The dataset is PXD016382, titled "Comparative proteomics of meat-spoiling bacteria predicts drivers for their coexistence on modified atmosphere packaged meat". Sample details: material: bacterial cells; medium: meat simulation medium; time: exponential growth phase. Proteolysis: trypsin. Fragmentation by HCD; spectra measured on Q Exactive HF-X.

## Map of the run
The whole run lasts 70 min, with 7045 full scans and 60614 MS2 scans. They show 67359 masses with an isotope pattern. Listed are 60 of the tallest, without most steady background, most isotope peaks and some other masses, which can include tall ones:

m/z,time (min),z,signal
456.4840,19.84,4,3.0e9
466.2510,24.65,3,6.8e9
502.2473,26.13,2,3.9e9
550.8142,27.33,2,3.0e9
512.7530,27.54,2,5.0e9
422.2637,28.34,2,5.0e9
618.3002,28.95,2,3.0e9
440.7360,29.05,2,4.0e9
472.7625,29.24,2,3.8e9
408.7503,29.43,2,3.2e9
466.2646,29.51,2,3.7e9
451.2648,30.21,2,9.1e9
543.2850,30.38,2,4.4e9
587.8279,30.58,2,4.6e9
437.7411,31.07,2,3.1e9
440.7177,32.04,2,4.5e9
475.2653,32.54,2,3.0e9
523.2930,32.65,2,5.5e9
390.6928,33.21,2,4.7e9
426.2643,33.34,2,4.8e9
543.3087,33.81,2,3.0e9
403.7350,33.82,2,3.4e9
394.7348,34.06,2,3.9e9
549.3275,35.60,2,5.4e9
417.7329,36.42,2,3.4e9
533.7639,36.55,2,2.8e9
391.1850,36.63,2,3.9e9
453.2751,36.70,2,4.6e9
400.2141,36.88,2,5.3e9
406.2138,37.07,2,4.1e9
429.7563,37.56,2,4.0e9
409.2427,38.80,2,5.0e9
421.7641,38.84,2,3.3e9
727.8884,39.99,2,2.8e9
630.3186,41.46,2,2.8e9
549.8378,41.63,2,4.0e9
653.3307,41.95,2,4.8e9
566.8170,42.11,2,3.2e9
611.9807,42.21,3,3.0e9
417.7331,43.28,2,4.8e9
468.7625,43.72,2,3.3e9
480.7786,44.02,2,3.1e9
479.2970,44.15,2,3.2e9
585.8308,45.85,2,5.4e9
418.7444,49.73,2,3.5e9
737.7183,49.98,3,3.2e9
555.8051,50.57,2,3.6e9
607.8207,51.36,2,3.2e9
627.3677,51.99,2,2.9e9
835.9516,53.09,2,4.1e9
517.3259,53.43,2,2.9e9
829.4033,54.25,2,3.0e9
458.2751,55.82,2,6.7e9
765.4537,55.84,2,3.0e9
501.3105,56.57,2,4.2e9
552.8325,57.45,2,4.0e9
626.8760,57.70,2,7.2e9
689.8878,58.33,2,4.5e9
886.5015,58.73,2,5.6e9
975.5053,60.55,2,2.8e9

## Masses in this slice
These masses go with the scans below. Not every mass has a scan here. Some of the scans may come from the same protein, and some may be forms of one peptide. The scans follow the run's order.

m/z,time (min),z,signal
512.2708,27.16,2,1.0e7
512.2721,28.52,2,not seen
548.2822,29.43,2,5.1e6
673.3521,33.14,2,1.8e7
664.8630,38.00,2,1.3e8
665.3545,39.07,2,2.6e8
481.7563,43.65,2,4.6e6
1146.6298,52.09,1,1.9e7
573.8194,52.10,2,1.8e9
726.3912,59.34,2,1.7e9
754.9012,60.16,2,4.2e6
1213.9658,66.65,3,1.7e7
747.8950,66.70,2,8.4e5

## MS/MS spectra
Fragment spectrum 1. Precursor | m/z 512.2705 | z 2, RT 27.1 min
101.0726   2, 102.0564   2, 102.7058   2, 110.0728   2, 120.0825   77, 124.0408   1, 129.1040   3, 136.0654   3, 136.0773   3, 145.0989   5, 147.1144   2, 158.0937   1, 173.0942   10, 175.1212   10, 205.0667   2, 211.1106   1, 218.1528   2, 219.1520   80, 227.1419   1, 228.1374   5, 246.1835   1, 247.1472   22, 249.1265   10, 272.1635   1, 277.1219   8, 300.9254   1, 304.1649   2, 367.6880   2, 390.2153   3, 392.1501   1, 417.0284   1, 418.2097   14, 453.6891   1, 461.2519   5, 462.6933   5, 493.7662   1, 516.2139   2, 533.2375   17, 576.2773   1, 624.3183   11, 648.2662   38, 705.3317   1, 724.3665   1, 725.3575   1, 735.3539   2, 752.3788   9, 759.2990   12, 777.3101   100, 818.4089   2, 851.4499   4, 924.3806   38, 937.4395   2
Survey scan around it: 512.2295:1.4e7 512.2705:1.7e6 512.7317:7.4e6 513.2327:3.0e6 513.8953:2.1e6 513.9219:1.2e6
Candidate sequences: {"TAVQYAGTGR": "90%"}
From: Small ribosomal subunit protein uS9 (rpsI, A0A9Q3SWA7)
Fragment matches: 101.07 -> Imm-Q, 136.08 -> Imm-Y, 145.10 -> a2, 158.09 -> y1-NH3, 173.09 -> b2, 175.12 -> y1, 272.16 -> b3, 367.69 -> y7-H2O++, 390.22 -> y4, 461.25 -> y5, 624.32 -> y6, 735.35 -> y7-NH3, 752.38 -> y7, 851.45 -> y8

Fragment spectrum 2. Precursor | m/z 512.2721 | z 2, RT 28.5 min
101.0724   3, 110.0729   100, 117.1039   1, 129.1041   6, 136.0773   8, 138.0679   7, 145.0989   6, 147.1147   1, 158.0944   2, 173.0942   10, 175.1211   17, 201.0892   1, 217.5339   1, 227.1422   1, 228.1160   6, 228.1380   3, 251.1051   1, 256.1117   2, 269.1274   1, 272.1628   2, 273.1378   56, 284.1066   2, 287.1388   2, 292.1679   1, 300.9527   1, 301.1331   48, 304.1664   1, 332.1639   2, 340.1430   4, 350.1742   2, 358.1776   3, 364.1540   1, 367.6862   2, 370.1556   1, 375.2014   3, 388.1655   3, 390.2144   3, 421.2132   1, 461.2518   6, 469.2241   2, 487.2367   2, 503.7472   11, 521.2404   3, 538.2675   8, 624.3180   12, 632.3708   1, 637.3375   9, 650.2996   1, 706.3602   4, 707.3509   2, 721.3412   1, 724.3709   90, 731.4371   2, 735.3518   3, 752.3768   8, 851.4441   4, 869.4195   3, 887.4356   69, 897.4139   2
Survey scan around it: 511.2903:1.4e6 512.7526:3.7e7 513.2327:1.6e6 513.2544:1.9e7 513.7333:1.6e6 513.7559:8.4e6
The same precursor as scan 1. The peaks in common include scan 1's b2, b3, y1, y4, y5, y6, y7 and y8.
Candidate sequences: {"TAVQYAGTGR": "99%"}
From: Small ribosomal subunit protein uS9 (rpsI, A0A9Q3SWA7)
Fragment matches: 101.07 -> Imm-Q, 136.08 -> Imm-Y, 145.10 -> a2, 158.09 -> y1-NH3, 173.09 -> b2, 175.12 -> y1, 272.16 -> b3, 367.69 -> y7-H2O++, 390.21 -> y4, 461.25 -> y5, 624.32 -> y6, 735.35 -> y7-NH3, 752.38 -> y7, 851.44 -> y8

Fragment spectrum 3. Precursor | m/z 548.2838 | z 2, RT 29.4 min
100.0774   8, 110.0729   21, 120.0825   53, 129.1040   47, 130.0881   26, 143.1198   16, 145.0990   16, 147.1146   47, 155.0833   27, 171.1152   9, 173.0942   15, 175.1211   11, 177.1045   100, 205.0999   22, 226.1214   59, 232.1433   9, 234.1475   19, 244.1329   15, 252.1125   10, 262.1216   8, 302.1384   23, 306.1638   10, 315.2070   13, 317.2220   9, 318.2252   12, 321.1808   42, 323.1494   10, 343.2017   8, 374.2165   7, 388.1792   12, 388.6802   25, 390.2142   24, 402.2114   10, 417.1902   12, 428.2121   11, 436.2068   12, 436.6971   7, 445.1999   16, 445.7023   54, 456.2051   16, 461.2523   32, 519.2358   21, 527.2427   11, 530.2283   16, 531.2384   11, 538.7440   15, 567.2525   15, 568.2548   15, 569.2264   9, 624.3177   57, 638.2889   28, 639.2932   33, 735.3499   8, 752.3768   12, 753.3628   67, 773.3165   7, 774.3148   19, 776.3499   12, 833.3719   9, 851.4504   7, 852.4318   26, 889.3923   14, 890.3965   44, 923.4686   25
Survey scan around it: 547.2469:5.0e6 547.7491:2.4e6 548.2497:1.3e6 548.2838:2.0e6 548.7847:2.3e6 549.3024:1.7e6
Compared with scan 2, the neutral mass is about 72.02 Da heavier. Shared peaks include that scan's y1, y4, y5 and y6. Moved by the same mass: scan 2's y8 to 923.47 (y9 here).
Candidate sequences: {"ATAVQ(deam)YAGTGR": "99%"}
From: Small ribosomal subunit protein uS9 (rpsI, A0A9Q3SWA7)
Fragment matches: 145.10 -> a2, 155.08 -> b2-H2O, 173.09 -> b2, 175.12 -> y1, 226.12 -> b3-H2O, 232.14 -> y2, 244.13 -> b3, 315.21 -> a4, 343.20 -> b4, 390.21 -> y4, 461.25 -> y5, 624.32 -> y6, 735.35 -> y7-H2O, 753.36 -> y7, 852.43 -> y8, 923.47 -> y9

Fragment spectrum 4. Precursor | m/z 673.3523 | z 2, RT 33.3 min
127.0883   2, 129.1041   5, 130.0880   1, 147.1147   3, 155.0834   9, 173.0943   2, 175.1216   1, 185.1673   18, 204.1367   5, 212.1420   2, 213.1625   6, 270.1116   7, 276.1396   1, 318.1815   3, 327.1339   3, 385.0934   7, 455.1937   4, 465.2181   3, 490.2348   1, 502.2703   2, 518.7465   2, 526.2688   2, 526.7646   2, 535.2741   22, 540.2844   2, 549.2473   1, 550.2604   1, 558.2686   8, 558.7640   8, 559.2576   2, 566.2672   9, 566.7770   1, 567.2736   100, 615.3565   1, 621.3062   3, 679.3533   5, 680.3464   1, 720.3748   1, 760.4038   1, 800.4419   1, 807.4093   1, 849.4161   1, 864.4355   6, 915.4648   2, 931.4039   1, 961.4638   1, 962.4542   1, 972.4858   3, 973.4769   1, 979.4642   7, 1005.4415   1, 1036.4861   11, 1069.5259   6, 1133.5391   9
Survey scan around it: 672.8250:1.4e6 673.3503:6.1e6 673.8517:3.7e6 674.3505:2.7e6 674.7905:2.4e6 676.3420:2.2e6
Candidate sequences: {"LVPGN(deam)GQITM(ox)NGK": "99%"}
From: Small ribosomal subunit protein uS9 (rpsI, A0A9Q3SWA7)
Fragment matches: 127.09 -> internal PG-CO, 129.10 -> y1-H2O, 130.09 -> y1-NH3, 147.11 -> y1, 155.08 -> internal PG, 185.17 -> a2, 204.14 -> y2, 213.16 -> b2, 270.11 -> internal PGN(deam), 318.18 -> y3, 327.13 -> internal PGN(deam)G, 455.19 -> internal PGN(deam)GQ, 465.22 -> y4, 490.23 -> y9++, 502.27 -> y5-CH4SO, 518.75 -> y10++, 535.27 -> y11-CH4SO++, 558.27 -> y11-H2O++, 558.76 -> y11-NH3++, 566.27 -> y5, 567.27 -> y11++, 615.36 -> y6-CH4SO, 679.35 -> y6, 800.44 -> y8-CH4SO, 807.41 -> y7, 864.44 -> y8, 915.46 -> y9-CH4SO, 972.49 -> y10-CH4SO, 979.46 -> y9, 1036.49 -> y10, 1133.54 -> y11

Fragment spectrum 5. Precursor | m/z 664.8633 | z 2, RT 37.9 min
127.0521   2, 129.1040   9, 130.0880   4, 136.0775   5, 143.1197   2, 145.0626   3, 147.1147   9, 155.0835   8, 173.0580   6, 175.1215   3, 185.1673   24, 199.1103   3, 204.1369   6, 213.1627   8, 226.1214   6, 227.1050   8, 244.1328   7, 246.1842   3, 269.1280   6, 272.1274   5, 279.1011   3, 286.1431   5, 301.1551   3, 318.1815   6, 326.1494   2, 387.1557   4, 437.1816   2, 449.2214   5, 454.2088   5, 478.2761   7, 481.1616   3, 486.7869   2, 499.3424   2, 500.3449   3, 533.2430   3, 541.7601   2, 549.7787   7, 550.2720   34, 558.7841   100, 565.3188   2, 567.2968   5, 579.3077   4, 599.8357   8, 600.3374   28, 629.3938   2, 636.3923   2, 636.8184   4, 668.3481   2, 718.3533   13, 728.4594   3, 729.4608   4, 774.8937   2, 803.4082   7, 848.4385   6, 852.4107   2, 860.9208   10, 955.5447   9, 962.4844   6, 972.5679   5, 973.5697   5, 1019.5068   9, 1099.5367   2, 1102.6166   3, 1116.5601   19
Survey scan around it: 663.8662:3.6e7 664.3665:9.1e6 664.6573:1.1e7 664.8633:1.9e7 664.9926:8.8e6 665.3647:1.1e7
Relative to scan 4, the neutral mass is about 16.98 Da lighter. Recurring here: that scan's b2, y1, y2 and y3. Moved by the same mass, divided by the ion's charge: scan 4's y9 to 962.48, y10 to 1019.51, y11 to 1116.56, y11++ to 558.78.
Candidate sequences: {"LVPGNGQITMNGK": "99%"}
From: Small ribosomal subunit protein uS9 (rpsI, A0A9Q3SWA7)
Fragment matches: 129.10 -> y1-H2O, 130.09 -> y1-NH3, 147.11 -> y1, 155.08 -> internal PG, 185.17 -> a2, 204.14 -> y2, 213.16 -> b2, 269.13 -> internal PGN, 301.16 -> y3-NH3, 318.18 -> y3, 326.15 -> internal PGNG, 449.22 -> y4, 454.21 -> internal PGNGQ, 533.24 -> y5-NH3, 549.78 -> y11-H2O++, 550.27 -> y5, 558.78 -> y11++, 567.30 -> internal PGNGQI, 848.44 -> y8, 962.48 -> y9, 1019.51 -> y10, 1099.54 -> y11-NH3, 1116.56 -> y11

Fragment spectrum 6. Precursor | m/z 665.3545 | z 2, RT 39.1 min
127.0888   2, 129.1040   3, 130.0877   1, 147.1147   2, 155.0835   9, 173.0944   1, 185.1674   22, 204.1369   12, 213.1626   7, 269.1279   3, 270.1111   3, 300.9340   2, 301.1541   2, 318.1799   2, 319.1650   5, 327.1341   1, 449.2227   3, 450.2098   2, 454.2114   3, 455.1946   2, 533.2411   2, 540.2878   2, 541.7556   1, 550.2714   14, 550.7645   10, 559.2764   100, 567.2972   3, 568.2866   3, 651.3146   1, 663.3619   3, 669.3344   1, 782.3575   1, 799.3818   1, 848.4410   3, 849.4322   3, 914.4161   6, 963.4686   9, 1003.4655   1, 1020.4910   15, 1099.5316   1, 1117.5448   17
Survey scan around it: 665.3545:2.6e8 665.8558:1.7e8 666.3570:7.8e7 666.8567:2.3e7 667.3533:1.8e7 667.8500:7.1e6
Relative to scan 5, this peptide measures about 0.98 Da heavier. The peaks in common include scan 5's b2, y1, y2, y3, y4, y5 and y8. Shifted by that mass, divided by the ion's charge: scan 5's y9 to 963.47, y10 to 1020.49, y11 to 1117.54, y11++ to 559.28.
Candidate sequences: {"LVPGN(deam)GQITMNGK": "95%"}
From: Small ribosomal subunit protein uS9 (rpsI, A0A9Q3SWA7)
Fragment matches: 127.09 -> internal PG-CO, 129.10 -> y1-H2O, 130.09 -> y1-NH3, 147.11 -> y1, 155.08 -> internal PG, 185.17 -> a2, 204.14 -> y2, 213.16 -> b2, 270.11 -> internal PGN(deam), 301.15 -> y3-NH3, 318.18 -> y3, 327.13 -> internal PGN(deam)G, 449.22 -> y4, 455.19 -> internal PGN(deam)GQ, 533.24 -> y5-NH3, 550.27 -> y5, 550.76 -> y11-NH3++, 559.28 -> y11++, 663.36 -> y6, 848.44 -> y8, 963.47 -> y9, 1003.47 -> y10-NH3, 1020.49 -> y10, 1099.53 -> y11-H2O, 1117.54 -> y11

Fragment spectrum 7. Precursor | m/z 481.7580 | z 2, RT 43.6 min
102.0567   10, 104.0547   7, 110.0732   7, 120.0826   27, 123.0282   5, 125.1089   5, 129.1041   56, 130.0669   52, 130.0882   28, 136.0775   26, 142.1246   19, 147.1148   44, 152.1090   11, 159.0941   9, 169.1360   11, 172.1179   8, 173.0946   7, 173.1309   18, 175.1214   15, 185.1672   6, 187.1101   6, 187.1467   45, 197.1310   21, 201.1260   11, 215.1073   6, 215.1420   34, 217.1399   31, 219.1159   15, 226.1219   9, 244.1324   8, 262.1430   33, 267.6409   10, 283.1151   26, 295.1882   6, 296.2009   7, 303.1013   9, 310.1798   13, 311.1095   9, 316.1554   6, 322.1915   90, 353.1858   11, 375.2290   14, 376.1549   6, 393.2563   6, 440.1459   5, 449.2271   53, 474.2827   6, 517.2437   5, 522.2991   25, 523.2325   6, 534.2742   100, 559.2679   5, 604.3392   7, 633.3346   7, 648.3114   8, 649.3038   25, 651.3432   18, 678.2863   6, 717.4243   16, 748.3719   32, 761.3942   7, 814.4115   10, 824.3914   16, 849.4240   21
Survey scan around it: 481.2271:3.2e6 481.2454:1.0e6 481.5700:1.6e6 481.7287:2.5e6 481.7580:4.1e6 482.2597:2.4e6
Candidate sequences: {"LTVDPDFR": "99%"}
From: Small ribosomal subunit protein uS9 (rpsI, A0A9Q3SWA7)
Fragment matches: 120.08 -> Imm-F, 175.12 -> y1, 187.15 -> a2, 197.13 -> b2-H2O, 215.14 -> b2, 267.64 -> y4++, 296.20 -> b3-H2O, 316.16 -> internal TVD, 322.19 -> y2, 517.24 -> y4-NH3, 534.27 -> y4, 649.30 -> y5, 748.37 -> y6, 849.42 -> y7

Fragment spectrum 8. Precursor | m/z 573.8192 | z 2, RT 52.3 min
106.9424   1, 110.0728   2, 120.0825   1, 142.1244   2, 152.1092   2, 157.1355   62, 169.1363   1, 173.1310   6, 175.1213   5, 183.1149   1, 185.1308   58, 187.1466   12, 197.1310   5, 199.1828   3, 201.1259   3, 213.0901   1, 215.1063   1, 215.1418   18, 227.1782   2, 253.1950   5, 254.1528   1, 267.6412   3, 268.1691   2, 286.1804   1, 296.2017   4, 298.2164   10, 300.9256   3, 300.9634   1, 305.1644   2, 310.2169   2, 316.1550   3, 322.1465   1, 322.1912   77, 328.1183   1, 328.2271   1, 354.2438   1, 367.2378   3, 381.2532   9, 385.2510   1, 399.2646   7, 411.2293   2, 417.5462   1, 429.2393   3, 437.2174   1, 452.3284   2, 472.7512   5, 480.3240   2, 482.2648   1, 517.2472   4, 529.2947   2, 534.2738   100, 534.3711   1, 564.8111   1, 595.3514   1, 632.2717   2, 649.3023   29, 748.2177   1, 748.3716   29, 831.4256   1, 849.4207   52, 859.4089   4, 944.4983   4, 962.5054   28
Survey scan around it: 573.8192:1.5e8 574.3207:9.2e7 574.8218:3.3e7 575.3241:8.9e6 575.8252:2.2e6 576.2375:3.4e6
Against scan 7, this peptide measures about 184.12 Da heavier. Shared peaks include that scan's y1, y2, y4, y5, y6 and y7. Shifted by that mass: that scan's b2 to 399.26 (b4 here).
Candidate sequences: {"ALLTVDPDFR": "99%"}
From: Small ribosomal subunit protein uS9 (rpsI, A0A9Q3SWA7)
Fragment matches: 120.08 -> Imm-F, 157.14 -> a2, 173.13 -> internal TV-CO, 175.12 -> y1, 183.11 -> internal TV-H2O, 185.13 -> b2, 187.15 -> internal LT-CO, 197.13 -> internal LT-H2O, 199.18 -> internal LL-CO, 201.13 -> internal TV, 213.09 -> internal DP, 215.11 -> internal VD, 215.14 -> internal LT, 227.18 -> internal LL, 298.22 -> b3, 305.16 -> y2-NH3, 310.22 -> internal LLT-H2O, 316.16 -> internal TVD, 322.19 -> y2, 328.12 -> internal DPD, 328.23 -> internal LLT, 381.25 -> b4-H2O, 399.26 -> b4, 429.24 -> internal LTVD, 437.22 -> y3, 472.75 -> y8-H2O++, 480.32 -> b5-H2O, 517.25 -> y4-NH3, 529.29 -> y9-H2O++, 534.27 -> y4, 564.81 -> precursor-H2O++, 595.35 -> b6-H2O, 632.27 -> y5-NH3, 649.30 -> y5, 748.37 -> y6, 849.42 -> y7, 944.50 -> y8-H2O, 962.51 -> y8

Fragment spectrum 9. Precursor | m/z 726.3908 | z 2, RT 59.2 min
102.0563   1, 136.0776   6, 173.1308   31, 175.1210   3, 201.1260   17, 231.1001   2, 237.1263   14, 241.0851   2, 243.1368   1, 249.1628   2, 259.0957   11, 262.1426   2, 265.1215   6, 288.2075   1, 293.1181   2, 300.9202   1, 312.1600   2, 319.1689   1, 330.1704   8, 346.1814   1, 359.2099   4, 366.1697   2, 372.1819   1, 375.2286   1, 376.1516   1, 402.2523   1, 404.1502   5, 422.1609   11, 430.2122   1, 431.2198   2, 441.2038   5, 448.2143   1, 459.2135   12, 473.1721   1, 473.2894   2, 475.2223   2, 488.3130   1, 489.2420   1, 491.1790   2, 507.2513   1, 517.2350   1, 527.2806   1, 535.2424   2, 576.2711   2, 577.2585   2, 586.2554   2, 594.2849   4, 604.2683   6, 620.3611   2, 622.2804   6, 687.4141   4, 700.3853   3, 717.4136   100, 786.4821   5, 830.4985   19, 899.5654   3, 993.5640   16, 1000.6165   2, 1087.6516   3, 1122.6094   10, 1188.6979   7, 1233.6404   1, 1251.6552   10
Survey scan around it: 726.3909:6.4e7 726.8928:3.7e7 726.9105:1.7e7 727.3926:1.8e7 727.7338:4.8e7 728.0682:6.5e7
Candidate sequences: {"SIEEYIPFANLR": "99%"}
From: Small ribosomal subunit protein uS9 (rpsI, A0A9Q3SWA7)
Fragment matches: 102.06 -> Imm-E, 136.08 -> Imm-Y, 173.13 -> a2, 175.12 -> y1, 201.13 -> b2, 231.10 -> internal EE-CO, 241.09 -> internal EE-H2O, 243.14 -> internal IE, 259.10 -> internal EE, 288.21 -> y2, 293.12 -> internal EY, 312.16 -> b3-H2O, 330.17 -> b3, 359.21 -> y6++, 372.18 -> internal IEE, 402.25 -> y3, 404.15 -> internal EEY-H2O, 422.16 -> internal EEY, 430.21 -> internal PFAN, 431.22 -> a4, 441.20 -> b4-H2O, 459.21 -> b4, 473.29 -> y4, 594.28 -> a5, 604.27 -> b5-H2O, 620.36 -> y5, 622.28 -> b5, 700.39 -> y6-NH3, 717.41 -> y6, 830.50 -> y7, 993.56 -> y8, 1122.61 -> y9, 1233.64 -> y10-H2O, 1251.66 -> y10
Probably co-isolated: TYTSTLVAQLLDK, 2+, precursor 726.91. Ions: 262.14 -> y2, 265.12 -> b2, 366.17 -> b3, 375.23 -> y3, 488.31 -> y4, 687.41 -> y6, 786.48 -> y7, 899.57 -> y8, 1000.62 -> y9, 1087.65 -> y10, 1188.70 -> y11

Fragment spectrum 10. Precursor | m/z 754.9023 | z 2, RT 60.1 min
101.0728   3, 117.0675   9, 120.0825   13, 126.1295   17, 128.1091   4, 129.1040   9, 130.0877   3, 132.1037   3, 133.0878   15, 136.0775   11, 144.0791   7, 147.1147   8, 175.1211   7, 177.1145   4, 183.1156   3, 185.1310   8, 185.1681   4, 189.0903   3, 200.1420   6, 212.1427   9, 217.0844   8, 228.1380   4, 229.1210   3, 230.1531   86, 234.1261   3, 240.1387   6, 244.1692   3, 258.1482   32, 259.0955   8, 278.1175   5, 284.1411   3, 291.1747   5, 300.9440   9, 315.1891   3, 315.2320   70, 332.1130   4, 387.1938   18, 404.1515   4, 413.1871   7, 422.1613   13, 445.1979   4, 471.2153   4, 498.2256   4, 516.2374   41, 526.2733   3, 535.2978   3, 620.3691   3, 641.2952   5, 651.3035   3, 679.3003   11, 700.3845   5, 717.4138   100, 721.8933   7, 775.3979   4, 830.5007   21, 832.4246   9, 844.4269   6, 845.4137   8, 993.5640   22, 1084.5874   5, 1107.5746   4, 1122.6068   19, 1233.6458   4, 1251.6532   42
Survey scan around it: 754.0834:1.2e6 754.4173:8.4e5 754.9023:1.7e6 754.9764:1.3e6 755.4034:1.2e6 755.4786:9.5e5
Against scan 9, the neutral mass is about 57.02 Da heavier. Shared peaks include that scan's y1, y6, y7, y8, y9 and y10. Shifted by that mass: scan 9's b2 to 258.15, b3 to 387.19, b4 to 516.24, b5 to 679.30.
Candidate sequences: {"(cam)-SIEEYIPFANLR": "70%"}
From: Small ribosomal subunit protein uS9 (rpsI, A0A9Q3SWA7), if the peptide is right
Fragment matches: 117.07 -> a1, 120.08 -> Imm-F, 136.08 -> Imm-Y, 175.12 -> y1, 200.14 -> internal NL-CO, 228.14 -> internal NL, 230.15 -> a2, 240.14 -> b2-H2O, 258.15 -> b2, 259.10 -> internal EE, 387.19 -> b3, 404.15 -> internal EEY-H2O, 422.16 -> internal EEY, 498.23 -> b4-H2O, 516.24 -> b4, 651.30 -> a5, 679.30 -> b5, 700.38 -> y6-NH3, 717.41 -> y6, 830.50 -> y7, 993.56 -> y8, 1122.61 -> y9, 1233.65 -> y10-H2O, 1251.65 -> y10

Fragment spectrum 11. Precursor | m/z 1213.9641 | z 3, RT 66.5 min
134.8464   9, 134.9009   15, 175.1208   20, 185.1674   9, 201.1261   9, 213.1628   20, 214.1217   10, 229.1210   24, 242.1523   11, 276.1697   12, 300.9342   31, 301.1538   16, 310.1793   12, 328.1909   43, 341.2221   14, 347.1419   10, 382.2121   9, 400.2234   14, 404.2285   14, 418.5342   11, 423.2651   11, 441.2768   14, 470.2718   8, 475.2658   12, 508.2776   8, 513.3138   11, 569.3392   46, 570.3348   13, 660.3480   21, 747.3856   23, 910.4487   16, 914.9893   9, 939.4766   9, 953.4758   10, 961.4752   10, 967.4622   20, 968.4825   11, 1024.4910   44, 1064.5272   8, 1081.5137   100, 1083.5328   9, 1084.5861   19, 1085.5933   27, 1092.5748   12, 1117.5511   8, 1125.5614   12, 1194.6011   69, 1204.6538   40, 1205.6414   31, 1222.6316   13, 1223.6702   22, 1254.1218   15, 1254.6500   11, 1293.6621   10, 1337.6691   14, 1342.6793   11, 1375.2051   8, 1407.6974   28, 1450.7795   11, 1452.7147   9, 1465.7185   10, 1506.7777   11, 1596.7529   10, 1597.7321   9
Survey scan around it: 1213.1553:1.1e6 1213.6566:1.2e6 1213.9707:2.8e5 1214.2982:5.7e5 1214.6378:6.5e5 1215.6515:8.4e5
Candidate sequences: {"EVVLQPFNTTETLGNYDVLVNVIGGGYSGQAGATR": "99%"}
From: Small ribosomal subunit protein uS9 (rpsI, A0A9Q3SWA7)
Fragment matches: 175.12 -> y1, 185.17 -> internal VL-CO, 201.13 -> a2, 213.16 -> internal VL, 214.12 -> internal VN, 229.12 -> b2, 242.15 -> internal LQ, 276.17 -> y2, 301.15 -> internal AGAT, 310.18 -> b3-H2O, 328.19 -> b3, 341.22 -> internal VLQ, 404.23 -> y4, 423.27 -> b4-H2O, 441.28 -> b4, 475.27 -> y5, 569.34 -> b5, 660.35 -> y7, 747.39 -> y8, 910.45 -> y9, 967.46 -> y10, 1024.49 -> y11, 1081.51 -> y12, 1194.60 -> y13, 1293.66 -> y14, 1342.68 -> b12-NH3, 1407.70 -> y15, 1506.78 -> y16

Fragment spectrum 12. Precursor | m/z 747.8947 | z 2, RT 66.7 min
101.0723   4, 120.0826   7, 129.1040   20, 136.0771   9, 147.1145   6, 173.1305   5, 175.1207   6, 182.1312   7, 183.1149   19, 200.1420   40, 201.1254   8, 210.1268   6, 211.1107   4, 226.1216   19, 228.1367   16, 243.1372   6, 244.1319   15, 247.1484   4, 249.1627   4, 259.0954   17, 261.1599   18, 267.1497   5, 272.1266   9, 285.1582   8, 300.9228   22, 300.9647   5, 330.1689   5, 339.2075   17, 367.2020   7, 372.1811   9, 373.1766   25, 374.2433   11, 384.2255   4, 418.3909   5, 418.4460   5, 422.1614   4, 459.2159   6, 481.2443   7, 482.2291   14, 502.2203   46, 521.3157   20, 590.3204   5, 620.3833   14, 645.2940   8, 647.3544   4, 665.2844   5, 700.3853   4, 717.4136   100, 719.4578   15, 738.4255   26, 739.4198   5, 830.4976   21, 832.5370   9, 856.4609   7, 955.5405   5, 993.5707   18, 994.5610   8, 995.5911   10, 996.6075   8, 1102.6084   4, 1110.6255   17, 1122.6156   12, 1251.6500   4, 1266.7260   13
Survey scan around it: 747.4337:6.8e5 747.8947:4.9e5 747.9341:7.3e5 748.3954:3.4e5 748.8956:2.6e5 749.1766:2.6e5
Relative to scan 9, this peptide measures about 43.01 Da heavier. Recurring here: that scan's y1, y6, y7, y8, y9 and y10. Shifted by that mass: scan 9's b2 to 244.13, b3 to 373.18, b4 to 502.22, b5 to 665.28.
Candidate sequences: {"(carb)-SIEEYIPFANLR": "90%"}
From: Small ribosomal subunit protein uS9 (rpsI, A0A9Q3SWA7)
Fragment matches: 120.08 -> Imm-F, 136.08 -> Imm-Y, 175.12 -> y1, 226.12 -> b2-H2O, 244.13 -> b2, 372.18 -> internal IEE, 373.18 -> b3, 422.16 -> internal EEY, 502.22 -> b4, 665.28 -> b5, 700.39 -> y6-NH3, 717.41 -> y6, 830.50 -> y7, 993.57 -> y8, 1122.62 -> y9, 1251.65 -> y10

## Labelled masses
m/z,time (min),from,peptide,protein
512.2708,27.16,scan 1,TAVQYAGTGR,rpsI
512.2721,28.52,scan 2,TAVQYAGTGR,rpsI
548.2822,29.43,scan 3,ATAVQ(deam)YAGTGR,rpsI
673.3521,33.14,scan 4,LVPGN(deam)GQITM(ox)NGK,rpsI
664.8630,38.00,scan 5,LVPGNGQITMNGK,rpsI
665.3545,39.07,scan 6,LVPGN(deam)GQITMNGK,rpsI
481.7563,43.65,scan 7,LTVDPDFR,rpsI
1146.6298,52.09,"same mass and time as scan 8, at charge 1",ALLTVDPDFR,rpsI
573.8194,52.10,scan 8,ALLTVDPDFR,rpsI
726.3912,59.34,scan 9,SIEEYIPFANLR,rpsI
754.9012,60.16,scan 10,(cam)-SIEEYIPFANLR (uncertain),"rpsI, if the peptide is right"
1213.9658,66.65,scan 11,EVVLQPFNTTETLGNYDVLVNVIGGGYSGQAGATR,rpsI
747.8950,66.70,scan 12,(carb)-SIEEYIPFANLR,rpsI

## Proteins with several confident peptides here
- Scans 1, 2, 3, 4, 5, 6, 7, 8, 9, 11 and 12: 7 peptides of Small ribosomal subunit protein uS9 (rpsI, A0A9Q3SWA7). These scans cover residues 2-12, 22-81 and 87-96 of its 131 residues. Scan 10 may belong here too.